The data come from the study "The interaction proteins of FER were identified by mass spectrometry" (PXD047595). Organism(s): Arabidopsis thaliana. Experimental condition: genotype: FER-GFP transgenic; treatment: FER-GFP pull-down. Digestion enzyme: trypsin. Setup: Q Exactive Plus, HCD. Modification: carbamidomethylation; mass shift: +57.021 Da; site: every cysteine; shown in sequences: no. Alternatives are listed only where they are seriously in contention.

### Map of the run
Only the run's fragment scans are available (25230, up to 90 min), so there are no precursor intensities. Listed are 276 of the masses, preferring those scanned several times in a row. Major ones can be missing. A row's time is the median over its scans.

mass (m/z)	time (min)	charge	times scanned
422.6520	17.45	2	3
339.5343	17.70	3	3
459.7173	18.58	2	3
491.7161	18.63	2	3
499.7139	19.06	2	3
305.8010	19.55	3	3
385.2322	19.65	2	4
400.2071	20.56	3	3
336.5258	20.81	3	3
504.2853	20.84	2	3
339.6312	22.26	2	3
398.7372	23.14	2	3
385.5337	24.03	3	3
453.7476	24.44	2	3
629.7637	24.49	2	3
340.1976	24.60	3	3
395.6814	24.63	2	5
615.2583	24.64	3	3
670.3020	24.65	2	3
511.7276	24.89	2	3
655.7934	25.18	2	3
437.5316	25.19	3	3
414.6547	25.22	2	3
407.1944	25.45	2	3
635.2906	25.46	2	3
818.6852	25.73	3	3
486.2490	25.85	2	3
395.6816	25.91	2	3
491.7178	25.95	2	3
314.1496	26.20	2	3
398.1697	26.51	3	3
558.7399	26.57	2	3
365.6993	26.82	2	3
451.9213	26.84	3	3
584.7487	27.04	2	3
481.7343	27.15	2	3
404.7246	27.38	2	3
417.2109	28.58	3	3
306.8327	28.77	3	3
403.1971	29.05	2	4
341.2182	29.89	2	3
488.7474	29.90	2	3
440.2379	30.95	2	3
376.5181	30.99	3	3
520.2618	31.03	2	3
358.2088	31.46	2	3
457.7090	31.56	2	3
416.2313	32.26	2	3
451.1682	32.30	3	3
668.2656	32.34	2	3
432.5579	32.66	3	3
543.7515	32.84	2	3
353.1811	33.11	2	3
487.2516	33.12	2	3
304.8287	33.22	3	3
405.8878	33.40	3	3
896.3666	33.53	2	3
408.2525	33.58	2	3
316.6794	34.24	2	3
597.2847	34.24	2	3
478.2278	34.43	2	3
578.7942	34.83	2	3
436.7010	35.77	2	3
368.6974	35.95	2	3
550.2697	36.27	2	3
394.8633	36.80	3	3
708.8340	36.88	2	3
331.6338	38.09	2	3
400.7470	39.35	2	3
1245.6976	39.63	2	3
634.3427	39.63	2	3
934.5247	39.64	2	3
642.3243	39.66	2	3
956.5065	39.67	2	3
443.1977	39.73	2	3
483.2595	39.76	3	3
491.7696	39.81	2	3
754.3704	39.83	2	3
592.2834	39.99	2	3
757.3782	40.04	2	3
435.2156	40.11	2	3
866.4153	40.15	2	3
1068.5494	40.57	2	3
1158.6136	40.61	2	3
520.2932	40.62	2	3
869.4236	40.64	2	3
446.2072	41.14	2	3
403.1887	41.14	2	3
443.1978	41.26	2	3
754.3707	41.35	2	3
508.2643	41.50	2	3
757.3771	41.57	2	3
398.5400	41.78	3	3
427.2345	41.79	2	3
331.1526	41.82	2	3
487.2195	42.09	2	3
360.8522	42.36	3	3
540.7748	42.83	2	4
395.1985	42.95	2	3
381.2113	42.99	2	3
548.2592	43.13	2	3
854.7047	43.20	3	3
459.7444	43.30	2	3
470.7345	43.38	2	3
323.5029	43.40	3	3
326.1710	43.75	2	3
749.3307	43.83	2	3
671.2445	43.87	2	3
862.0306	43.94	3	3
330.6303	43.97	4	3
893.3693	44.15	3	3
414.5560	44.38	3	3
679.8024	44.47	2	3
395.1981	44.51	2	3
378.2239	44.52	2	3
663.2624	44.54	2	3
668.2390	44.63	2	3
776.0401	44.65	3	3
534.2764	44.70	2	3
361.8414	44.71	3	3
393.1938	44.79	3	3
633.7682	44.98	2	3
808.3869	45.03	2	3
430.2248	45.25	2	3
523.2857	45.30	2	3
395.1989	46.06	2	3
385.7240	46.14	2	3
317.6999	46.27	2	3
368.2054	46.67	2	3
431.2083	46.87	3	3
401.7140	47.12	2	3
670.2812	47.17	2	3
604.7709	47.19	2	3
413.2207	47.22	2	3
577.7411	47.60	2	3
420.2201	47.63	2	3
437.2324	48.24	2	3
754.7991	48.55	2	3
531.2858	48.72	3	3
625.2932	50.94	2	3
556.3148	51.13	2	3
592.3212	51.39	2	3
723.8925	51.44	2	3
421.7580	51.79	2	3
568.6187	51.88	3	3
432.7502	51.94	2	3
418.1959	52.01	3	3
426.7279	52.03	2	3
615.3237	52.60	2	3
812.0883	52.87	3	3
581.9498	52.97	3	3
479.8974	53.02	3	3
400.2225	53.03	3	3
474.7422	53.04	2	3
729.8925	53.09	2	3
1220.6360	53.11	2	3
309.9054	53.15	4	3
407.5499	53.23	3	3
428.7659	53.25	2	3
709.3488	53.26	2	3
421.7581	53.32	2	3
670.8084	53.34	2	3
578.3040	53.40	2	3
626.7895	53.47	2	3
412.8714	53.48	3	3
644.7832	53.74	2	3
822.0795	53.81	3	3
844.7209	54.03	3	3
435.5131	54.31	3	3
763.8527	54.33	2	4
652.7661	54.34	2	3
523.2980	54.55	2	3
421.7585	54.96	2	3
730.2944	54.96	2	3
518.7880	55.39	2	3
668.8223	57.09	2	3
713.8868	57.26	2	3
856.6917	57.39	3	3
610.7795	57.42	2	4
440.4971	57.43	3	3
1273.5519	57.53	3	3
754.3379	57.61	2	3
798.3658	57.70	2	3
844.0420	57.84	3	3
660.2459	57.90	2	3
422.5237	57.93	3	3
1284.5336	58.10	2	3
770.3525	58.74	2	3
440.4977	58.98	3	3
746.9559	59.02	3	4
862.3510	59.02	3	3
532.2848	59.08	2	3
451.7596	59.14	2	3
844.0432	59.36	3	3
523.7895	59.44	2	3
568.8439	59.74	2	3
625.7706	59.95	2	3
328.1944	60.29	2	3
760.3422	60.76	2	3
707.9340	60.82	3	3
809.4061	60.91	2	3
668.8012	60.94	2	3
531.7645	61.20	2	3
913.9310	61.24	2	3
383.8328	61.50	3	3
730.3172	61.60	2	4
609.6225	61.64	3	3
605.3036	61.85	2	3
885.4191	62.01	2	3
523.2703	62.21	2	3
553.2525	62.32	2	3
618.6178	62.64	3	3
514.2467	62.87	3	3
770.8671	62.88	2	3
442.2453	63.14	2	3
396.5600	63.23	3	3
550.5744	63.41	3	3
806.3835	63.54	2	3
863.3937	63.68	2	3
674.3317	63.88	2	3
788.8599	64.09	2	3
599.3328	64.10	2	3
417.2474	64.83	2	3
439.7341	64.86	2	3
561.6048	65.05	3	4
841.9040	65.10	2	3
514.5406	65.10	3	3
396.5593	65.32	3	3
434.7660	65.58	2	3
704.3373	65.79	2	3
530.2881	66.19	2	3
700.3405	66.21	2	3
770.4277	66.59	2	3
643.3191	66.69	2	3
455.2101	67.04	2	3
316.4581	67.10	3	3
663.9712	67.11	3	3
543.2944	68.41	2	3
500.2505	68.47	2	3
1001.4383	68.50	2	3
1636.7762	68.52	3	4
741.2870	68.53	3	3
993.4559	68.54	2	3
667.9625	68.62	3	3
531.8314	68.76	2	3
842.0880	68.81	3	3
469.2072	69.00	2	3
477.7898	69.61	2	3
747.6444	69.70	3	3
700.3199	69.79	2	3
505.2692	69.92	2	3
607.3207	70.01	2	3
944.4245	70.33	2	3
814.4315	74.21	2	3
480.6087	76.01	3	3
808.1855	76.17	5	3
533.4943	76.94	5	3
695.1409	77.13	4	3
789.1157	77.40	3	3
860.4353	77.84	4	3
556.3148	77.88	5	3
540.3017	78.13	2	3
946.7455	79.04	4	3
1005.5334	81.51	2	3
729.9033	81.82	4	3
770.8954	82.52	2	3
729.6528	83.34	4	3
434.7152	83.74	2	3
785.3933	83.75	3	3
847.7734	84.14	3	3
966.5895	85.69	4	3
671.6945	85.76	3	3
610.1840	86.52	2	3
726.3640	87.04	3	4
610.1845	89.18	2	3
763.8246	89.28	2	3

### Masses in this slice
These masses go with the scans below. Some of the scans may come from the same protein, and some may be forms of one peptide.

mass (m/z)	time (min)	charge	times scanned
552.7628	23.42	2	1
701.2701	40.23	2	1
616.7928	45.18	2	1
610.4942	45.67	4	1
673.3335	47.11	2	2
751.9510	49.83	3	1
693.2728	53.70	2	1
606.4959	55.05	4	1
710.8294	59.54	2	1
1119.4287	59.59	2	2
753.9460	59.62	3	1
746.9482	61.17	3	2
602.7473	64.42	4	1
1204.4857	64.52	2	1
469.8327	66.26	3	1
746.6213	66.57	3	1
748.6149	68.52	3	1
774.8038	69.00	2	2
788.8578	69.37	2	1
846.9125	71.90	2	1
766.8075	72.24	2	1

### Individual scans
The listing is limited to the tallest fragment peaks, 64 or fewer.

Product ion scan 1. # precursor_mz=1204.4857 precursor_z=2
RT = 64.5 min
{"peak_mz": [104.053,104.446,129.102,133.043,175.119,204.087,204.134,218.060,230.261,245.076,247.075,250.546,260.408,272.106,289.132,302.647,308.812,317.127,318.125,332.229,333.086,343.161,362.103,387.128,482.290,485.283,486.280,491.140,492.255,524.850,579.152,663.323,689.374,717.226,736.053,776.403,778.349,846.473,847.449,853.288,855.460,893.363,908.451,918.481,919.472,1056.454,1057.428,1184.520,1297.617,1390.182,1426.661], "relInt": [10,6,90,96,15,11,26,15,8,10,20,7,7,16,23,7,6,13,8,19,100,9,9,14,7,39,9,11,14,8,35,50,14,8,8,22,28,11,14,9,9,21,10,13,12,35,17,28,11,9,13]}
Ranked matches:
1. GVCGDMDMDEIKYDDGNCKGK isolated at M+1, probability 0.99
Source protein: Receptor-like protein kinase FERONIA (FER, Q9SCZ4)
Matched peaks:
- 333.086: int(CGD)
- 133.043: imm(C(cam))
- 129.102: a2
- 663.323: y6
- 778.349: y7
- 204.134: y2
- 289.132: a3
- 332.229: y3
- 492.255: y4
- 1426.661: y12
- 317.127: b3
- 491.140: int(DMDE)
- 1297.617: y11
- 104.053: imm(M)
- 362.103: int(DMD)
- 717.226: b7-18

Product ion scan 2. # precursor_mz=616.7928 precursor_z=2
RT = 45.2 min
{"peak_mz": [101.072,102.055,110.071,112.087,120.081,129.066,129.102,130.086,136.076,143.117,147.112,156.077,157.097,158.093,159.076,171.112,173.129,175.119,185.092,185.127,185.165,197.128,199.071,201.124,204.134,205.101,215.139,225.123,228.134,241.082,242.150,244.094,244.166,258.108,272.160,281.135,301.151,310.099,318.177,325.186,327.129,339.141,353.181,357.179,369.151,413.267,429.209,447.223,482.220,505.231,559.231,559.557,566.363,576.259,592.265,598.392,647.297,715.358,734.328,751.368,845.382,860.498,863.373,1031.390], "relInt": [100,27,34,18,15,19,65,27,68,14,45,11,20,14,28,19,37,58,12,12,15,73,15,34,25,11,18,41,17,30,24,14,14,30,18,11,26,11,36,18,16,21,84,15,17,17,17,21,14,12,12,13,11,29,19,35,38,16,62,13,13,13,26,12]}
Ranked matches:
1. QLQESAEENGK, probability 0.99
Source protein: Receptor-like protein kinase FERONIA (FER, Q9SCZ4)
Matched peaks:
- 101.072: a1
- 353.181: b3-17
- 129.102: y1-18
- 734.328: y7
- 147.112: y1
- 225.123: b2-17
- 647.297: y6
- 318.177: y3
- 576.259: y5
- 102.055: imm(E)
- 130.086: y1-17
- 863.373: y8
- 301.151: y3-17
- 204.134: y2
- 242.150: b2
- 447.223: y4
- 429.209: y4-18
- 482.220: b4-17
- 559.231: y5-17

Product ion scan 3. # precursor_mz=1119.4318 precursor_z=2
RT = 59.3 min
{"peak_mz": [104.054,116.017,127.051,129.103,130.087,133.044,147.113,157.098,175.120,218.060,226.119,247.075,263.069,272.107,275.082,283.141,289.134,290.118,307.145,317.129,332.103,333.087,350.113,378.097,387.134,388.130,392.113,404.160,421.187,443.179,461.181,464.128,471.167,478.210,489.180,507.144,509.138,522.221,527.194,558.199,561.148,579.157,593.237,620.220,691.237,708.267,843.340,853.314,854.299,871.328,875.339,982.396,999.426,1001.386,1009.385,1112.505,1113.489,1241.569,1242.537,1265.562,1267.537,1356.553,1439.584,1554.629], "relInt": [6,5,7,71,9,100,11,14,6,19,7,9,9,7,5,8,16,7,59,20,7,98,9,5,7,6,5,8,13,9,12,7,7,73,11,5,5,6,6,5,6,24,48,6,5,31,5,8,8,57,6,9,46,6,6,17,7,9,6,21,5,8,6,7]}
Ranked matches:
1. GVCGDMDM[Oxidation]DEIKYDDGNCK, probability 0.90
2. GVCGDM[Oxidation]DMDEIKYDDGNCK, probability 0.10
The doubt is over which residue is modified.
Source protein: Receptor-like protein kinase FERONIA (FER, Q9SCZ4)
Matched peaks under the best match:
- 133.044: imm(C(cam))
- 333.087: int(CGD)
- 478.210: y4
- 129.103: a2
- 307.145: y2
- 871.328: y7
- 593.237: y5
- 999.426: y8
- 708.267: y6
- 317.129: b3
- 218.060: int(CG)
- 1112.505: y9
- 289.134: a3
- 157.098: b2
- 421.187: y3
- 461.181: y4-17
- 489.180: b5
- 147.113: y1
- 982.396: y8-17
- 130.087: y1-17
- 263.069: int(DM[Oxidation])
- 247.075: int(DM)
- 854.299: y7-17
- 404.160: y3-17
- 853.314: y7-18
- 464.128: int(CGDM)
- 332.103: int(GNC)
- 290.118: y2-17
- 471.167: b5-18
- 875.339: y14(2+)
- 104.054: imm(M)
- 522.221: int(KYDD)
- 620.220: b6
- 507.144: int(DM[Oxidation]DE)
- 843.340: y14-64(2+)
- 392.113: int(M[Oxidation]DE)
- 275.082: int(NC)
- 378.097: int(DM[Oxidation]D)
- 509.138: int(DMDM[Oxidation])
- 691.237: y6-17

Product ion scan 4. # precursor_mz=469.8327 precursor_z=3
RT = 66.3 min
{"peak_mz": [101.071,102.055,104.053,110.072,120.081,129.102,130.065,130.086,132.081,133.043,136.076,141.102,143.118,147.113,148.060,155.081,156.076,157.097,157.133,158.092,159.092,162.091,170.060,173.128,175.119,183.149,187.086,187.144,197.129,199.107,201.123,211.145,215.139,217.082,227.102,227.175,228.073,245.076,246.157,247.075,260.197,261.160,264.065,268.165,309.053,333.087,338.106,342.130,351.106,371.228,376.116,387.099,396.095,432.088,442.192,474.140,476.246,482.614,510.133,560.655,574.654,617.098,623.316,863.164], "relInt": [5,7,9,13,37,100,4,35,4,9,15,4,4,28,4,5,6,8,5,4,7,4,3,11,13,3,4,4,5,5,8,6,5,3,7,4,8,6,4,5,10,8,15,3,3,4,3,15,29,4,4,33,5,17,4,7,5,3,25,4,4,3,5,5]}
Ranked matches:
1. GVCGDMDMDEIK with a calcium ion in place of two protons (+37.947 Da) (unlocalised), probability 0.30
2. something unlisted, probability 0.70
Source protein: Receptor-like protein kinase FERONIA (FER, Q9SCZ4), if the peptide is right
Matched peaks:
- 129.102: a2
- 130.086: y1-17
- 147.113: y1
- 260.197: y2
- 133.043: imm(C(cam))
- 104.053: imm(M)
- 157.097: b2
- 102.055: imm(E)
- 376.116: int(MDE)
- 371.228: y3-18

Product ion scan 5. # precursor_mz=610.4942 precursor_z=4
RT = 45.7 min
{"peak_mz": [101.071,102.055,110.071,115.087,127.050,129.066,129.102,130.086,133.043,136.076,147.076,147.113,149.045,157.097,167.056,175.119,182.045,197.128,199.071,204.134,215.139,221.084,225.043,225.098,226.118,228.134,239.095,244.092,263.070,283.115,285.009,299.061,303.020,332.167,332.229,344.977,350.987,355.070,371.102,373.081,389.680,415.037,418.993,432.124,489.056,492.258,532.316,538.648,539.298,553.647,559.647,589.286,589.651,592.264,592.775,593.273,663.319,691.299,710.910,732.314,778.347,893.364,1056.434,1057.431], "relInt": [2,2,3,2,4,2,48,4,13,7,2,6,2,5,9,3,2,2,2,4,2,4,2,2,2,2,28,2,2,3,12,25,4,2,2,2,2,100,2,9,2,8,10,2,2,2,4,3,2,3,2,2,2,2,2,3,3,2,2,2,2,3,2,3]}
Ranked matches:
1. GVCGDM[Oxidation]DM[Oxidation]DEIKYDDGNCKGK, probability 0.99
Source protein: Receptor-like protein kinase FERONIA (FER, Q9SCZ4)
Matched peaks:
- 129.102: a2
- 133.043: imm(C(cam))
- 136.076: imm(Y)
- 147.113: y1
- 157.097: b2
- 204.134: y2
- 130.086: y1-17
- 893.364: y8
- 663.319: y6
- 1057.431: y9 isotope
- 102.055: imm(E)
- 1056.434: y9
- 389.680: y7(2+)
- 589.286: y5-17
- 492.258: y4
- 332.167: y6(2+)
- 332.229: y3
- 592.775: y10(2+)
- 778.347: y7

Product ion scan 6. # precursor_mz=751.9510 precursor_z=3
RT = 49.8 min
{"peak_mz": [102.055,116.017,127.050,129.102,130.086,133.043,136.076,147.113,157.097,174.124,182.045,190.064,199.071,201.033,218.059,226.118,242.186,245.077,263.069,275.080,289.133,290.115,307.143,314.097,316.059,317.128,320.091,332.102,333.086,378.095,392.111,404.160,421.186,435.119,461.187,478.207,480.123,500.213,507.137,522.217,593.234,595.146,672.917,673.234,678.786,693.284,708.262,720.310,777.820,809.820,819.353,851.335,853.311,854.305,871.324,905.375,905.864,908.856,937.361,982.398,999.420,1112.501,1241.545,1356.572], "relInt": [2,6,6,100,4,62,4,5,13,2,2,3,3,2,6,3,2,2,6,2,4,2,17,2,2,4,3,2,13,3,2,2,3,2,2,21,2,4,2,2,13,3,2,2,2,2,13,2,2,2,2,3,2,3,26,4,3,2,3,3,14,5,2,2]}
Against scan 3, the neutral mass is about 15.98 Da heavier. Recurring here: scan 3's y2, y3, y4, y5, y6, y7, y8 and y9.
Ranked matches:
1. GVCGDM[Oxidation]DM[Oxidation]DEIKYDDGNCK, probability 0.99
Source protein: Receptor-like protein kinase FERONIA (FER, Q9SCZ4)
Matched peaks:
- 129.102: a2
- 133.043: imm(C(cam))
- 871.324: y7
- 478.207: y4
- 307.143: y2
- 999.420: y8
- 593.234: y5
- 333.086: int(CGD)
- 708.262: y6
- 157.097: b2
- 263.069: int(DM[Oxidation])
- 218.059: int(CG)
- 147.113: y1
- 1112.501: y9
- 289.133: a3
- 136.076: imm(Y)
- 317.128: b3
- 130.086: y1-17
- 500.213: y8(2+)
- 190.064: int(CG-28)
- 378.095: int(DM[Oxidation]D)
- 982.398: y8-17
- 854.305: y7-17
- 421.186: y3
- 320.091: int(GDM[Oxidation])
- 777.820: y13-64(2+)
- 435.119: int(GDM[Oxidation]D)
- 1356.572: y11
- 522.217: int(KYDD)
- 480.123: int(CGDM[Oxidation])
- 290.115: y2-17
- 245.077: int(DE)
- 809.820: y13(2+)
- 242.186: int(IK)
- 392.111: int(M[Oxidation]DE)
- 332.102: int(GNC)
- 853.311: y7-18
- 678.786: y11(2+)
- 507.137: int(DM[Oxidation]DE)
- 102.055: imm(E)
- 404.160: y3-17
- 1241.545: y10
- 275.080: int(NC)

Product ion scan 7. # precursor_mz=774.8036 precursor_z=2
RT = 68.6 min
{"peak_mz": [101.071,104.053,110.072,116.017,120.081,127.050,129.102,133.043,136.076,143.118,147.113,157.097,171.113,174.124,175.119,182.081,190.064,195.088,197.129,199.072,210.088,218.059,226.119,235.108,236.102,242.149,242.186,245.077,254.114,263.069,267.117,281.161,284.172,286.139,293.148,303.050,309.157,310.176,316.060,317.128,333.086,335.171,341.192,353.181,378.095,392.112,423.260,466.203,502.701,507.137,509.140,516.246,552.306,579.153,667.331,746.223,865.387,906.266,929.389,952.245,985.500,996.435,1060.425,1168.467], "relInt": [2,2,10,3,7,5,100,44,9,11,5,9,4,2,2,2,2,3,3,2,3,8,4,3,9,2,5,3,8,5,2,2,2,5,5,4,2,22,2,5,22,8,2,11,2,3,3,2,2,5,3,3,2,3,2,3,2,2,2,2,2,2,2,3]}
Against scan 3, this peptide measures about 689.26 Da lighter. Recurring here: scan 3's b2 and b3. Shifted by that mass: that scan's y8 to 310.176 (y2 here), y9 to 423.260 (y3 here).
Ranked matches:
1. GVCGDMDM[Oxidation]DEIKY, probability 0.90
2. GVCGDM[Oxidation]DMDEIKY, probability 0.05
The doubt is over which residue is modified.
Source protein: Receptor-like protein kinase FERONIA (FER, Q9SCZ4)
Matched peaks under the best match:
- 129.102: a2
- 133.043: imm(C(cam))
- 310.176: y2
- 333.086: int(CGD)
- 157.097: b2
- 136.076: imm(Y)
- 507.137: int(DM[Oxidation]DE)
- 317.128: b3
- 293.148: y2-17
- 423.260: y3
- 392.112: int(M[Oxidation]DE)
- 509.140: int(DMDM[Oxidation])
- 182.081: y1
- 929.389: y7
- 104.053: imm(M)
- 865.387: y7-64
- 667.331: y5
- 552.306: y4
- 1060.425: y8
- 378.095: int(DM[Oxidation]D)
- 996.435: y8-64

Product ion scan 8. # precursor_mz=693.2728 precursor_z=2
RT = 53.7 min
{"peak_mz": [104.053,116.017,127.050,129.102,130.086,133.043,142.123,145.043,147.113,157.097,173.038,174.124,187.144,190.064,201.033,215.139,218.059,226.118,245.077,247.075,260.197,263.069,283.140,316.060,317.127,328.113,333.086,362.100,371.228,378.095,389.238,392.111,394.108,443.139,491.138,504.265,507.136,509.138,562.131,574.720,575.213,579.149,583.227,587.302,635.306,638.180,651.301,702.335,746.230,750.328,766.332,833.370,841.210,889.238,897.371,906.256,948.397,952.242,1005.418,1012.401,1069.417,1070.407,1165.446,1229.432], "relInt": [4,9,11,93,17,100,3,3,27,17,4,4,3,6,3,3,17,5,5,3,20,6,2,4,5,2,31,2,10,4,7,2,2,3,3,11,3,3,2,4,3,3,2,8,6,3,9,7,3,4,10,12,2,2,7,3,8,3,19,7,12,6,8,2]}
Compared with scan 7, the neutral mass is about 163.06 Da lighter. Shared peaks include scan 7's b2 and b3. Moved by the same mass: scan 7's y2 to 147.113 (y1 here), y3 to 260.197 (y2 here), y4 to 389.238 (y3 here), y5 to 504.265 (y4 here), y7 to 766.332 (y6 here).
Ranked matches:
1. GVCGDMDM[Oxidation]DEIK, probability 0.60
2. GVCGDM[Oxidation]DMDEIK, probability 0.40
The doubt is over which residue is modified.
Source protein: Receptor-like protein kinase FERONIA (FER, Q9SCZ4)
Matched peaks under the best match:
- 133.043: imm(C(cam))
- 129.102: a2
- 333.086: int(CGD)
- 147.113: y1
- 260.197: y2
- 1005.418: y9-64
- 157.097: b2
- 130.086: y1-17
- 218.059: int(CG)
- 1069.417: y9
- 833.370: y7-64
- 504.265: y4
- 371.228: y3-18
- 766.332: y6
- 651.301: y5
- 948.397: y8-64
- 587.302: y5-64
- 1165.446: y10-64
- 897.371: y7
- 702.335: y6-64
- 389.238: y3
- 1012.401: y8
- 190.064: int(CG-28)
- 263.069: int(DM[Oxidation])
- 317.127: b3
- 245.077: int(DE)
- 104.053: imm(M)
- 378.095: int(DM[Oxidation]D)
- 507.136: int(DM[Oxidation]DE)
- 509.138: int(DMDM[Oxidation])
- 247.075: int(DM)
- 392.111: int(M[Oxidation]DE)
- 394.108: int(MDM[Oxidation])
- 362.100: int(DMD)

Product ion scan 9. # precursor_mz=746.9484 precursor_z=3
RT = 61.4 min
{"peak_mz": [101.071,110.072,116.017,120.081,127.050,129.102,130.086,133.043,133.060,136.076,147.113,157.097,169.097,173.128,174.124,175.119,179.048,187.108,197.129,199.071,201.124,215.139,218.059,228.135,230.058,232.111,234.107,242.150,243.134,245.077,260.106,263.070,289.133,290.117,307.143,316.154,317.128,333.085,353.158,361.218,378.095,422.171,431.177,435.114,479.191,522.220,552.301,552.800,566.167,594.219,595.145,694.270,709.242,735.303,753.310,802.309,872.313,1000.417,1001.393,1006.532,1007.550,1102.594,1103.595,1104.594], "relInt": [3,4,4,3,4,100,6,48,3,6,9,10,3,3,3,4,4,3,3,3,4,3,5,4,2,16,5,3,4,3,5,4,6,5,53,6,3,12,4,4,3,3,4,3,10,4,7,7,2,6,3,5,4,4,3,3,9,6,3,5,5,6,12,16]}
Compared with scan 3, this peptide measures about 0.97 Da heavier. Shared peaks include that scan's b2, b3, y1 and y2. Shifted by that mass: that scan's y3 to 422.171, y4 to 479.191, y5 to 594.219, y6 to 709.242, y7 to 872.313.
Ranked matches:
1. GVCGDM[Oxidation]DMDEIKYDDGN[Deamidated]CK, probability 0.70
2. GVCGDMDM[Oxidation]DEIKYDDGN[Deamidated]CK, probability 0.25
The doubt is over which residue is modified.
Source protein: Receptor-like protein kinase FERONIA (FER, Q9SCZ4)
Matched peaks under the best match:
- 129.102: a2
- 307.143: y2
- 133.043: imm(C(cam))
- 232.111: int(VC-28)
- 333.085: int(CGD)
- 157.097: b2
- 479.191: y4
- 872.313: y7
- 147.113: y1
- 289.133: a3
- 136.076: imm(Y)
- 130.086: y1-17
- 594.219: y5
- 290.117: y2-17
- 260.106: int(VC)
- 218.059: int(CG)
- 263.070: int(DM[Oxidation])
- 709.242: y6
- 243.134: int(EI)
- 522.220: int(KYDD)
- 215.139: int(EI-28)
- 317.128: b3
- 245.077: int(DE)
- 378.095: int(DM[Oxidation]D)
- 422.171: y3
- 802.309: y13(2+)

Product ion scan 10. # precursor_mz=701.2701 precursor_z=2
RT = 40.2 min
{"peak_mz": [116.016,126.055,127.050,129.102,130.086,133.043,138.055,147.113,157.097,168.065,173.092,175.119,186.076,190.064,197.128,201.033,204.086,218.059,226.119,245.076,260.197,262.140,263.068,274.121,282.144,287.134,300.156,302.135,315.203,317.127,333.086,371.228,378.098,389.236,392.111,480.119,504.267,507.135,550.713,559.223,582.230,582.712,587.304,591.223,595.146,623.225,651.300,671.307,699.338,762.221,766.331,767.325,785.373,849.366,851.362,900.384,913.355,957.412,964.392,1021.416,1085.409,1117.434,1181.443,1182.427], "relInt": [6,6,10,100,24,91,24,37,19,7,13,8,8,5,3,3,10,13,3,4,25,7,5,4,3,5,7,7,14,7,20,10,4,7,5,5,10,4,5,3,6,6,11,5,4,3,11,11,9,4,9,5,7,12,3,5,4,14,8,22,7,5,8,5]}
Relative to scan 7, this peptide measures about 147.07 Da lighter. The peaks in common include that scan's b2 and b3. Shifted by that mass: scan 7's y8 to 913.355 (y7 here).
Ranked matches:
1. GVCGDM[Oxidation]DM[Oxidation]DEIK, probability 0.99
Source protein: Receptor-like protein kinase FERONIA (FER, Q9SCZ4)
Matched peaks:
- 129.102: a2
- 133.043: imm(C(cam))
- 147.113: y1
- 260.197: y2
- 130.086: y1-17
- 1021.416: y9-64
- 333.086: int(CGD)
- 157.097: b2
- 849.366: y7-64
- 651.300: y5
- 587.304: y5-64
- 504.267: y4
- 371.228: y3-18
- 766.331: y6
- 1181.443: y10-64
- 964.392: y8-64
- 1085.409: y9
- 317.127: b3
- 389.236: y3
- 591.223: y10-64(2+)
- 392.111: int(M[Oxidation]DE)
- 480.119: int(CGDM[Oxidation])
- 378.098: int(DM[Oxidation]D)
- 507.135: int(DM[Oxidation]DE)
- 913.355: y7
- 623.225: y10(2+)

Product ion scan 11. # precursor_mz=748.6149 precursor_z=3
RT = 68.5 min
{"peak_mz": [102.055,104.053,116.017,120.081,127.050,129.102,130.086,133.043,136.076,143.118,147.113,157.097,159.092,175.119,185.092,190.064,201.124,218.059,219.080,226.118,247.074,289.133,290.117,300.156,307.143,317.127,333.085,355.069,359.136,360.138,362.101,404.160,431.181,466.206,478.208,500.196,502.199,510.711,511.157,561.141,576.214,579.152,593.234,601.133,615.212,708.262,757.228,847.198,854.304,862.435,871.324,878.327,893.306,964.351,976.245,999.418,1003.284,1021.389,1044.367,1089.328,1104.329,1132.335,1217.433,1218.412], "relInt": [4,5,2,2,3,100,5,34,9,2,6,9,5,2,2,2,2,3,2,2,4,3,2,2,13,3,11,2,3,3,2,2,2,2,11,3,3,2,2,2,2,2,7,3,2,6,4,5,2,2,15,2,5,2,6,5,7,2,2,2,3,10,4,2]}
Against scan 3, this peptide measures about 5.97 Da heavier. The peaks in common include scan 3's b3, y1, y2, y4, y5, y6, y7 and y8. Shifted by that mass, divided by the ion's charge: that scan's y14(2+) to 878.327.
Ranked matches:
1. GVCGDMDMDEIKYDDGNCK and a sodium ion in place of a proton (+21.982 Da), position not fixed by the fragments, probability 0.90
Source protein: Receptor-like protein kinase FERONIA (FER, Q9SCZ4)
Matched peaks:
- 129.102: a2
- 133.043: imm(C(cam))
- 871.324: y7
- 307.143: y2
- 478.208: y4
- 333.085: int(CGD)
- 1132.335: b10
- 136.076: imm(Y)
- 157.097: b2
- 593.234: y5
- 1003.284: b9
- 147.113: y1
- 708.262: y6
- 999.418: y8
- 104.053: imm(M)
- 130.086: y1-17
- 247.074: int(DM)
- 102.055: imm(E)
- 289.133: a3
- 218.059: int(CG)
- 317.127: b3
- 878.327: y14(2+)
- 964.351: y16(2+)
- 404.160: y3-17
- 854.304: y7-17
- 1044.367: y17(2+)
- 219.080: int(DM-28)
- 290.117: y2-17
- 362.101: int(DMD)
- 190.064: int(CG-28)
- 576.214: y5-17

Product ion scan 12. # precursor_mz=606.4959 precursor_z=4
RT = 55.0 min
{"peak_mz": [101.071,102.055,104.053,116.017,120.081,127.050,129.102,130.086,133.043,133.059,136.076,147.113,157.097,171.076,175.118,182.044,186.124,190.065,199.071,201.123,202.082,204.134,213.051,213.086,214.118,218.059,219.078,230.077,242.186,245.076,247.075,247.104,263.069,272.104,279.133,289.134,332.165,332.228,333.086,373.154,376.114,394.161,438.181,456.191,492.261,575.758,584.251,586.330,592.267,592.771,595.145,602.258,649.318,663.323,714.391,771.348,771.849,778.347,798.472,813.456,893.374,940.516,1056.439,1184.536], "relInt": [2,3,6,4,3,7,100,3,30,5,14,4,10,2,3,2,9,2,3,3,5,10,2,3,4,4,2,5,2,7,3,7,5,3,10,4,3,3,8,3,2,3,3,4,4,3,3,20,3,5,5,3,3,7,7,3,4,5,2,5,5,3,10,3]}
Ranked matches:
1. GVCGDMDM[Oxidation]DEIKYDDGNCKGK, probability 0.50
2. GVCGDM[Oxidation]DMDEIKYDDGNCKGK, probability 0.50
The doubt is over which residue is modified.
Source protein: Receptor-like protein kinase FERONIA (FER, Q9SCZ4)
Matched peaks under the best match:
- 129.102: a2
- 133.043: imm(C(cam))
- 136.076: imm(Y)
- 1056.439: y9
- 157.097: b2
- 204.134: y2
- 186.124: y2-18
- 333.086: int(CGD)
- 663.323: y6
- 245.076: int(DE)
- 104.053: imm(M)
- 893.374: y8
- 592.771: y10(2+)
- 263.069: int(DM[Oxidation])
- 778.347: y7
- 218.059: int(CG)
- 289.134: a3
- 492.261: y4
- 147.113: y1
- 771.849: y13(2+) isotope
- 332.228: y3
- 771.348: y13(2+)
- 1184.536: y10
- 332.165: y6(2+)
- 102.055: imm(E)
- 130.086: y1-17
- 649.318: y11(2+)
- 247.075: int(DM)
- 190.065: int(CG-28)
- 242.186: int(IK)
- 219.078: int(DM-28)

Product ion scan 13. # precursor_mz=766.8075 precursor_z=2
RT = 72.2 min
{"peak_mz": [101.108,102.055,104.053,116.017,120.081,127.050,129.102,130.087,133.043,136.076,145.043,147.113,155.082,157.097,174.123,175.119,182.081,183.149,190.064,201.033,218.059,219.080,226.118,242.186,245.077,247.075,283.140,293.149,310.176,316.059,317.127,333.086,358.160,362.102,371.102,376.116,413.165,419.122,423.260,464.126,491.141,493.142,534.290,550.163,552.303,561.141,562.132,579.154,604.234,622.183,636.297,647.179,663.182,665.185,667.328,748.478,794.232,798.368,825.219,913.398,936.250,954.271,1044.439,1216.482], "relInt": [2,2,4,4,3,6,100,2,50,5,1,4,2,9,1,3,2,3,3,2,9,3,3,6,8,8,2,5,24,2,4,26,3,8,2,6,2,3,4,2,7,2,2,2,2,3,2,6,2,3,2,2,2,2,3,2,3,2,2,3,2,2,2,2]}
Relative to scan 7, this peptide measures about 15.99 Da lighter. Recurring here: that scan's b2, b3, y1, y2, y3, y4 and y5. Shifted by that mass: that scan's y7 to 913.398, y8 to 1044.439.
Ranked matches:
1. GVCGDMDMDEIKY, probability 0.99
Source protein: Receptor-like protein kinase FERONIA (FER, Q9SCZ4)
Matched peaks:
- 129.102: a2
- 133.043: imm(C(cam))
- 333.086: int(CGD)
- 310.176: y2
- 157.097: b2
- 218.059: int(CG)
- 245.077: int(DE)
- 247.075: int(DM)
- 362.102: int(DMD)
- 491.141: int(DMDE)
- 242.186: int(IK)
- 376.116: int(MDE)
- 136.076: imm(Y)
- 293.149: y2-17
- 423.260: y3
- 104.053: imm(M)
- 317.127: b3
- 190.064: int(CG-28)
- 219.080: int(DM-28)
- 419.122: int(GDMD)
- 358.160: int(DEI)
- 913.398: y7
- 667.328: y5
- 1216.482: y10
- 798.368: y6
- 493.142: int(DMDM)
- 182.081: y1
- 464.126: int(CGDM)
- 552.303: y4
- 534.290: y4-18
- 1044.439: y8
- 101.108: imm(K)
- 102.055: imm(E)

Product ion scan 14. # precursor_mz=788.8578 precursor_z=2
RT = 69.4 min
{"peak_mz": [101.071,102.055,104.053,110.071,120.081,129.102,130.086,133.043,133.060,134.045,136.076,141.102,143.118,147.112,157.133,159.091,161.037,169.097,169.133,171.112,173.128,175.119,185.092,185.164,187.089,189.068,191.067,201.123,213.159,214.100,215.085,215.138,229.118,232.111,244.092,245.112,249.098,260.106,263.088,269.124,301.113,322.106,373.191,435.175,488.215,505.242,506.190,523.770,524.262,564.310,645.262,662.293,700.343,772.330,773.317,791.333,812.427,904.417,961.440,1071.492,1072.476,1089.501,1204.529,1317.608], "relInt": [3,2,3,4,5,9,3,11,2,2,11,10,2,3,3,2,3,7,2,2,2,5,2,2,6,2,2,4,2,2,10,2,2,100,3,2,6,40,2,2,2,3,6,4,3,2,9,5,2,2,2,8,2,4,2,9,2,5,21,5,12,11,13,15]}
Ranked matches:
1. CVLDQGIERPSMGD, probability 0.99
Source protein: Receptor-like protein kinase FERONIA (FER, Q9SCZ4)
Matched peaks:
- 232.111: a2
- 260.106: b2
- 961.440: y9
- 1317.608: y12
- 1204.529: y11
- 1072.476: y10-17
- 133.043: a1
- 1089.501: y10
- 791.333: y7
- 506.190: y5
- 662.293: y6
- 373.191: b3
- 1071.492: y10-18
- 904.417: y8
- 201.123: int(LD-28)
- 101.071: imm(Q)
- 104.053: imm(M)
- 244.092: int(DQ)
- 322.106: y3
- 488.215: b4
- 229.118: int(LD)
- 185.164: int(VL-28)
- 143.118: int(GI-28)
- 171.112: int(GI)
- 213.159: int(VL)
- 645.262: y6-17
- 185.092: int(PS)
- 301.113: int(DQG)
- 189.068: int(MG)
- 102.055: imm(E)
- 773.317: y7-18
- 134.045: y1
- 191.067: y2

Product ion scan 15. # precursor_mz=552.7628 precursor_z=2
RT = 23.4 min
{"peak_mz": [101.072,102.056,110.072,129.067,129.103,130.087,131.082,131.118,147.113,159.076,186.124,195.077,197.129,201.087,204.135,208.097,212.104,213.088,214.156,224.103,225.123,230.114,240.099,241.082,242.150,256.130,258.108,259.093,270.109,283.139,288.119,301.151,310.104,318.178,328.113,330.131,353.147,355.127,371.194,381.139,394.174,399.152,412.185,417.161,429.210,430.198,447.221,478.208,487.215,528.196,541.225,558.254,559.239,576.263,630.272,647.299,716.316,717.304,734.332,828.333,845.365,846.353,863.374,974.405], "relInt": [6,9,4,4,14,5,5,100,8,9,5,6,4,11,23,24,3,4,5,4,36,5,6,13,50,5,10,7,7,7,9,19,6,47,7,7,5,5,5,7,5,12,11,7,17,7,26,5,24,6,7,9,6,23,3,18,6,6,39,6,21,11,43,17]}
Against scan 2, this peptide measures about 128.06 Da lighter. Recurring here: scan 2's y1, y2, y3, y4, y5, y6, y7 and y8.
Ranked matches:
1. LQESAEENGK, probability 0.99
Source protein: Receptor-like protein kinase FERONIA (FER, Q9SCZ4)
Matched peaks:
- 242.150: b2
- 318.178: y3
- 863.374: y8
- 734.332: y7
- 225.123: b2-17
- 447.221: y4
- 487.215: y9-18(2+)
- 204.135: y2
- 576.263: y5
- 845.365: y8-18
- 301.151: y3-17
- 647.299: y6
- 429.210: y4-18
- 974.405: y9-17
- 129.103: y1-18
- 241.082: int(EE-18)
- 846.353: y8-17
- 201.087: int(AE)
- 258.108: int(QE)
- 558.254: y5-18
- 159.076: int(SA)
- 102.056: imm(E)
- 288.119: int(ESA)
- 147.113: y1
- 259.093: int(EE)
- 270.109: int(ESA-18)
- 330.131: int(AEE)
- 430.198: y4-17
- 417.161: int(ESAE)
- 559.239: y5-17
- 716.316: y7-18
- 717.304: y7-17
- 101.072: imm(Q)
- 240.099: int(QE-18)
- 230.114: int(QE-28)
- 186.124: y2-18
- 131.082: int(SA-28)
- 371.194: b3
- 214.156: a2
- 130.087: y1-17
- 630.272: y6-17

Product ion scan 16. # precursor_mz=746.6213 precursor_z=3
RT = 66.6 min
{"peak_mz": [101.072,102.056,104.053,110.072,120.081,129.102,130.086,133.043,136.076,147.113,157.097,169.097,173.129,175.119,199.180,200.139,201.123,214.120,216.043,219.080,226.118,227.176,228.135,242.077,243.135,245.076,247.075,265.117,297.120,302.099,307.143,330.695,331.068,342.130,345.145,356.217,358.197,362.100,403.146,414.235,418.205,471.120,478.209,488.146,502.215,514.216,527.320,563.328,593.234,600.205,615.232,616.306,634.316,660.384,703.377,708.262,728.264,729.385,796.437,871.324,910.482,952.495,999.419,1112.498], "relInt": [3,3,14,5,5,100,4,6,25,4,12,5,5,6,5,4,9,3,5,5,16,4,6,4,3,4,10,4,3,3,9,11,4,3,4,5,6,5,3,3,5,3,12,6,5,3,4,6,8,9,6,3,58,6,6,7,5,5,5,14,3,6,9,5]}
Ranked matches:
1. GVCGDM[Oxidation]DMDEIKYDDGNCK, probability 0.50
2. GVCGDMDM[Oxidation]DEIKYDDGNCK, probability 0.50
The doubt is over which residue is modified.
Source protein: Receptor-like protein kinase FERONIA (FER, Q9SCZ4)
Matched peaks under the best match:
- 129.102: a2
- 136.076: imm(Y)
- 871.324: y7
- 104.053: imm(M)
- 478.209: y4
- 157.097: b2
- 247.075: int(DM)
- 999.419: y8
- 307.143: y2
- 593.234: y5
- 708.262: y6
- 133.043: imm(C(cam))
- 362.100: int(DMD)
- 1112.498: y9
- 219.080: int(DM-28)
- 147.113: y1
- 245.076: int(DE)
- 130.086: y1-17
- 243.135: int(EI)
- 297.120: y5(2+)
- 102.056: imm(E)

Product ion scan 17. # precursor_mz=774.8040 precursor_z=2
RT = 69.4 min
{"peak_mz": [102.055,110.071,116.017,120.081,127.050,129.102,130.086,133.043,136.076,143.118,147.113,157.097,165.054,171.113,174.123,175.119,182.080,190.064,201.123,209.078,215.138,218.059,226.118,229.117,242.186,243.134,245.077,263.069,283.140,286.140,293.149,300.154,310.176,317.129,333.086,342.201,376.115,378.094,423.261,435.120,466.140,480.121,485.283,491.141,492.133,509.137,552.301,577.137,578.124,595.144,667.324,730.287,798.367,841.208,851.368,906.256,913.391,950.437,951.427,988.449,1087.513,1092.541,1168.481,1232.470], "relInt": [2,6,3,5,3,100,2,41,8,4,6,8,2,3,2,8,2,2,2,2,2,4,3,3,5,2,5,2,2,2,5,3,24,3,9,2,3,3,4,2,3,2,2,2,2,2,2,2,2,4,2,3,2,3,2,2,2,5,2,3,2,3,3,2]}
Same precursor as scan 7. A modification may sit on another residue here, which would move the fragments between the two sites. The peaks in common include scan 7's b2, b3, y1, y2, y3, y4 and y5.
Ranked matches:
1. GVCGDM[Oxidation]DMDEIKY, probability 0.99
Source protein: Receptor-like protein kinase FERONIA (FER, Q9SCZ4)
Matched peaks:
- 129.102: a2
- 133.043: imm(C(cam))
- 310.176: y2
- 333.086: int(CGD)
- 157.097: b2
- 136.076: imm(Y)
- 242.186: int(IK)
- 245.077: int(DE)
- 293.149: y2-17
- 218.059: int(CG)
- 423.261: y3
- 378.094: int(DM[Oxidation]D)
- 317.129: b3
- 376.115: int(MDE)
- 1168.481: y10-64
- 263.069: int(DM[Oxidation])
- 509.137: int(DM[Oxidation]DM)
- 491.141: int(DMDE)
- 102.055: imm(E)
- 667.324: y5
- 798.367: y6
- 552.301: y4
- 215.138: int(EI-28)
- 435.120: int(GDM[Oxidation]D)
- 190.064: int(CG-28)
- 913.391: y7
- 1232.470: y10
- 182.080: y1
- 480.121: int(CGDM[Oxidation])
- 243.134: int(EI)

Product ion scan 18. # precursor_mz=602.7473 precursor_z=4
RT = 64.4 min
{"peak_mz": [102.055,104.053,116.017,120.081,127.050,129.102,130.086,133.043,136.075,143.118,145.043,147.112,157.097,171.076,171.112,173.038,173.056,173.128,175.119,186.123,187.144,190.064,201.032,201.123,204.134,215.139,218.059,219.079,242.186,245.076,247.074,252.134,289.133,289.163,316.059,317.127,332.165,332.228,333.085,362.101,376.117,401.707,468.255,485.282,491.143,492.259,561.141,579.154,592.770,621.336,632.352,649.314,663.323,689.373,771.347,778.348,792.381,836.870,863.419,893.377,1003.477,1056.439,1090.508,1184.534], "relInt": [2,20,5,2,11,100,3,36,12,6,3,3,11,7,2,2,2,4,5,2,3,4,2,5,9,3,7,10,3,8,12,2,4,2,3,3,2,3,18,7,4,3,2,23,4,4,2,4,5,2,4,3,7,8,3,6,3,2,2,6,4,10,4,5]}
Ranked matches:
1. GVCGDMDMDEIKYDDGNCKGK isolated at M+1, probability 0.99
Source protein: Receptor-like protein kinase FERONIA (FER, Q9SCZ4)
Matched peaks:
- 129.102: a2
- 133.043: imm(C(cam))
- 104.053: imm(M)
- 333.085: int(CGD)
- 136.075: imm(Y)
- 247.074: int(DM)
- 157.097: b2
- 1056.439: y9
- 219.079: int(DM-28)
- 204.134: y2
- 245.076: int(DE)
- 663.323: y6
- 362.101: int(DMD)
- 218.059: int(CG)
- 893.377: y8
- 778.348: y7
- 592.770: y10(2+)
- 1184.534: y10
- 491.143: int(DMDE)
- 376.117: int(MDE)
- 289.133: a3
- 492.259: y4
- 190.064: int(CG-28)
- 332.228: y3
- 771.347: y13(2+)
- 130.086: y1-17
- 242.186: int(IK)
- 649.314: y11(2+)
- 317.127: b3
- 147.112: y1
- 102.055: imm(E)
- 332.165: y6(2+)
- 836.870: y14(2+)
- 173.056: int(GD)
- 186.123: y2-18

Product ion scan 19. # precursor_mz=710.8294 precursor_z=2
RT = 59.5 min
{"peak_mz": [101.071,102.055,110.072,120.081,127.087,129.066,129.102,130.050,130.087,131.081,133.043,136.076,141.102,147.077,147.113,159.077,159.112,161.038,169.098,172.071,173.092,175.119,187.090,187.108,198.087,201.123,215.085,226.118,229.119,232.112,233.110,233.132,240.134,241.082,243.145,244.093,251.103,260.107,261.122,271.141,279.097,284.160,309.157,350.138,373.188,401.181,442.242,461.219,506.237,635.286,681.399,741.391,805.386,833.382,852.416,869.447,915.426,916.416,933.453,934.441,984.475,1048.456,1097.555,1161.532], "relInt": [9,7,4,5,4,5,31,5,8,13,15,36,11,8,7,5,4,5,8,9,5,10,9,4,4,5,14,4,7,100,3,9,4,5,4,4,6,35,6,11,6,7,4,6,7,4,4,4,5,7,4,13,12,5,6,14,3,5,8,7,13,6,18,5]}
Compared with scan 14, this peptide measures about 156.06 Da lighter. Recurring here: that scan's b2 and b3. Shifted by that mass: scan 14's y5 to 350.138 (y3 here), y6 to 506.237 (y4 here), y7 to 635.286 (y5 here), y9 to 805.386 (y7 here), y10 to 933.453 (y8 here).
Ranked matches:
1. CVLDQGIERPSM[Oxidation], probability 0.90
2. CVLDQGIERP[Oxidation]SM, probability 0.10
The doubt is over which residue is modified.
Source protein: Receptor-like protein kinase FERONIA (FER, Q9SCZ4)
Matched peaks under the best match:
- 232.112: a2
- 260.107: b2
- 1097.555: y10-64
- 133.043: a1
- 869.447: y8-64
- 741.391: y7-64
- 984.475: y9-64
- 805.386: y7
- 101.071: imm(Q)
- 933.453: y8
- 373.188: b3
- 635.286: y5
- 102.055: imm(E)
- 1048.456: y9
- 350.138: y3
- 506.237: y4
- 916.416: y8-17
- 442.242: y4-64
- 915.426: b8

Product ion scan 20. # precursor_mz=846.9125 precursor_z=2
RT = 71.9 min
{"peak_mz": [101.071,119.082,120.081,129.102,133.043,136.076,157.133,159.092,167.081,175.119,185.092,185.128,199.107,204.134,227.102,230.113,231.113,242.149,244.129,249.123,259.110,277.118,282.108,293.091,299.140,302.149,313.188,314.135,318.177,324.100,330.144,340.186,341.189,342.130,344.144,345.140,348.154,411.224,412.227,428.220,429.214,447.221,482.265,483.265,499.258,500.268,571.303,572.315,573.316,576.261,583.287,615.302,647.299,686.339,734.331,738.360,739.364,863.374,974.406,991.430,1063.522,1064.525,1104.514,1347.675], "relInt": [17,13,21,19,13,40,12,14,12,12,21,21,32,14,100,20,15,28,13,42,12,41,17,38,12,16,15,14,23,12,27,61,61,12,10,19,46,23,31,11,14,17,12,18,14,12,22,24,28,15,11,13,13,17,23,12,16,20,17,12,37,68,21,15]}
Against scan 2, this peptide measures about 460.24 Da heavier. Recurring here: that scan's y2, y3, y4, y5, y6, y7 and y8.
Ranked matches:
1. EFALQLQESAEENGK, probability 0.90
Source protein: Receptor-like protein kinase FERONIA (FER, Q9SCZ4)
Matched peaks:
- 348.154: b3
- 249.123: a2
- 277.118: b2
- 330.144: b3-18
- 318.177: y3
- 734.331: y7
- 120.081: imm(F)
- 1104.514: y10
- 863.374: y8
- 345.140: int(QES)
- 129.102: y1-18
- 974.406: y9-17
- 447.221: y4
- 101.071: imm(Q)
- 313.188: int(ALQ)
- 576.261: y5
- 204.134: y2
- 647.299: y6
- 259.110: b2-18
- 991.430: y9

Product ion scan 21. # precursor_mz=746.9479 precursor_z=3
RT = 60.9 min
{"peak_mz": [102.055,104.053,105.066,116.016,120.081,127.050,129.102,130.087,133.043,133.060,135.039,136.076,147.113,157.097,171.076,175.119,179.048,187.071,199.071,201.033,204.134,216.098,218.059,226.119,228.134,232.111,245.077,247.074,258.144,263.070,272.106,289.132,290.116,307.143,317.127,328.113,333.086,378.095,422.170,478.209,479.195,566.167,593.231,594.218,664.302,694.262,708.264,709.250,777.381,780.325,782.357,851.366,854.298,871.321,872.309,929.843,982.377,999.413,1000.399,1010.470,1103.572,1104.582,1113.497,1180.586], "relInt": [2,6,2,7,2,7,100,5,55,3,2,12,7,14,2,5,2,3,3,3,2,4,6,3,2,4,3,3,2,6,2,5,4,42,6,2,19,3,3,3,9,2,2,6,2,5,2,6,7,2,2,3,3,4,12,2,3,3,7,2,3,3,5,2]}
Against scan 3, this peptide measures about 0.97 Da heavier. Shared peaks include scan 3's b2, b3, y1 and y2. Moved by the same mass: scan 3's y3 to 422.170, y4 to 479.195, y5 to 594.218, y6 to 709.250, y7 to 872.309.
Ranked matches:
1. GVCGDM[Oxidation]DMDEIKYDDGN[Deamidated]CK, probability 0.50
2. GVCGDMDM[Oxidation]DEIKYDDGN[Deamidated]CK, probability 0.45
The doubt is over which residue is modified.
Source protein: Receptor-like protein kinase FERONIA (FER, Q9SCZ4)
Matched peaks under the best match:
- 129.102: a2
- 133.043: imm(C(cam))
- 307.143: y2
- 333.086: int(CGD)
- 157.097: b2
- 136.076: imm(Y)
- 872.309: y7
- 479.195: y4
- 147.113: y1
- 1000.399: y8
- 594.218: y5
- 709.250: y6
- 317.127: b3
- 104.053: imm(M)
- 218.059: int(CG)
- 263.070: int(DM[Oxidation])
- 289.132: a3
- 130.087: y1-17
- 1113.497: y9
- 290.116: y2-17
- 245.077: int(DE)
- 247.074: int(DM)
- 378.095: int(DM[Oxidation]D)
- 422.170: y3
- 854.298: y7-18
- 102.055: imm(E)

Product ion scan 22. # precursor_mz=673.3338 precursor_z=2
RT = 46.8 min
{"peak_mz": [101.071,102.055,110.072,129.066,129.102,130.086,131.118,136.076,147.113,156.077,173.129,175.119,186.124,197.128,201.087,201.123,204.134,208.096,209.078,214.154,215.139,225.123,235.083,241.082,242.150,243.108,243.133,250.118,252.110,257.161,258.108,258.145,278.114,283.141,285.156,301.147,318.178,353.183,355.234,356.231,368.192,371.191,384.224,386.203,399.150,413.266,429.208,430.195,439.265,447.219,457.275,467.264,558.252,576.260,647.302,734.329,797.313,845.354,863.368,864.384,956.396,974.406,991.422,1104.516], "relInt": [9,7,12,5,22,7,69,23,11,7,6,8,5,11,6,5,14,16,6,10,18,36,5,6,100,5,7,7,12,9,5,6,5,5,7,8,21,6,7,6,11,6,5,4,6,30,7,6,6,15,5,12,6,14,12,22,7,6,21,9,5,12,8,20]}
Relative to scan 2, the neutral mass is about 113.08 Da heavier. The peaks in common include that scan's y1, y2, y3, y4, y5, y6, y7 and y8. Moved by the same mass: that scan's b2 to 355.234 (b3 here).
Ranked matches:
1. LQLQESAEENGK, probability 0.99
Source protein: Receptor-like protein kinase FERONIA (FER, Q9SCZ4)
Matched peaks:
- 242.150: b2
- 225.123: b2-17
- 734.329: y7
- 129.102: y1-18
- 318.178: y3
- 863.368: y8
- 1104.516: y10
- 447.219: y4
- 204.134: y2
- 576.260: y5
- 974.406: y9-17
- 647.302: y6
- 147.113: y1
- 214.154: a2
- 101.071: imm(Q)
- 991.422: y9
- 301.147: y3-17
- 355.234: b3
- 429.208: y4-18
- 130.086: y1-17
- 102.055: imm(E)
- 353.183: int(LQE-18)
- 201.087: int(AE)
- 845.354: y8-18
- 371.191: int(LQE)
- 430.195: y4-17
- 558.252: y5-18
- 258.108: int(QE)
- 186.124: y2-18

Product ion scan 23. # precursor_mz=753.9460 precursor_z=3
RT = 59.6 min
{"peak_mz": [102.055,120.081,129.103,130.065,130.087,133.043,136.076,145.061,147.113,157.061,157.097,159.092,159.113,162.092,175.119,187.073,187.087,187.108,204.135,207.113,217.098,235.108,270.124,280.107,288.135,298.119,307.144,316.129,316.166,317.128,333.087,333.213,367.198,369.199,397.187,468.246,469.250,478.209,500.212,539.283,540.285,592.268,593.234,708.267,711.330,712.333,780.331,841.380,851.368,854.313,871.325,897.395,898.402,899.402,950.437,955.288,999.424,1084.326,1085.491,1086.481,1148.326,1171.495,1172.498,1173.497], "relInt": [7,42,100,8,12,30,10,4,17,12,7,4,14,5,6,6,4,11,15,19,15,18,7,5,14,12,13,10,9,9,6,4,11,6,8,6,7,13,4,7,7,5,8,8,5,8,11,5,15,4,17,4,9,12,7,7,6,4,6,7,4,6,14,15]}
Ranked matches:
1. GVCGDM[Oxidation]DMDEIKYDDGNCK, carrying a sodium ion in place of a proton (+21.982 Da) at an undetermined site, probability 0.45
2. GVCGDMDM[Oxidation]DEIKYDDGNCK plus a sodium ion in place of a proton (+21.982 Da), site not determined, probability 0.45
The doubt is over which residue is modified.
Source protein: Receptor-like protein kinase FERONIA (FER, Q9SCZ4)
Matched peaks under the best match:
- 129.103: a2
- 133.043: imm(C(cam))
- 147.113: y1
- 871.325: y7
- 307.144: y2
- 478.209: y4
- 130.087: y1-17
- 136.076: imm(Y)
- 317.128: b3
- 708.267: y6
- 593.234: y5
- 102.055: imm(E)
- 157.097: b2
- 955.288: b9-64
- 999.424: y8
- 1148.326: b10
- 1084.326: b10-64
- 500.212: y8(2+)

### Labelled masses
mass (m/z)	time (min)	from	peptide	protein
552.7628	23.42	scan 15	LQESAEENGK	FER
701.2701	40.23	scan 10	GVCGDM[Oxidation]DM[Oxidation]DEIK	FER
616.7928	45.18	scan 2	QLQESAEENGK	FER
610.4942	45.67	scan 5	GVCGDM[Oxidation]DM[Oxidation]DEIKYDDGNCKGK	FER
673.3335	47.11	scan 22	LQLQESAEENGK	FER
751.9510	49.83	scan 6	GVCGDM[Oxidation]DM[Oxidation]DEIKYDDGNCK	FER
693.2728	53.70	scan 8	GVCGDMDM[Oxidation]DEIK (site uncertain)	FER
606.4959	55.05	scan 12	GVCGDMDM[Oxidation]DEIKYDDGNCKGK (site uncertain)	FER
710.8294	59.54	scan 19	CVLDQGIERPSM[Oxidation] (site uncertain)	FER
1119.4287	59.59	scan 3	GVCGDMDM[Oxidation]DEIKYDDGNCK (site uncertain)	FER
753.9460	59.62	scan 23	GVCGDM[Oxidation]DMDEIKYDDGNCK plus a sodium ion in place of a proton (+21.982 Da), site not determined (site uncertain)	FER
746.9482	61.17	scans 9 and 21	GVCGDM[Oxidation]DMDEIKYDDGN[Deamidated]CK (site uncertain)	FER
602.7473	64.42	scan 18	GVCGDMDMDEIKYDDGNCKGK isolated at M+1	FER
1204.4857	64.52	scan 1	GVCGDMDMDEIKYDDGNCKGK isolated at M+1	FER
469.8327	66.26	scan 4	GVCGDMDMDEIK + a calcium ion in place of two protons (+37.947 Da) (site open) (only a guess)	FER, if the peptide is right
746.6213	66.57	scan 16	GVCGDM[Oxidation]DMDEIKYDDGNCK (site uncertain)	FER
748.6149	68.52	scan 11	GVCGDMDMDEIKYDDGNCK + a sodium ion in place of a proton (+21.982 Da) (site open)	FER
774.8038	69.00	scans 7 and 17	GVCGDM[Oxidation]DMDEIKY	FER
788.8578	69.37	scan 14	CVLDQGIERPSMGD	FER
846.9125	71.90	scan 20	EFALQLQESAEENGK	FER
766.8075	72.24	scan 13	GVCGDMDMDEIKY	FER

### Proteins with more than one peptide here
- Scans 1, 2, 3, 5, 6, 7, 8, 9, 10, 11, 12, 13, 14, 15, 16, 17, 18, 19, 20, 21, 22 and 23: 10 peptides of Receptor-like protein kinase FERONIA (FER, Q9SCZ4). These scans cover residues 789-802 and 808-843 of its 895 residues. Scan 4 may belong here too.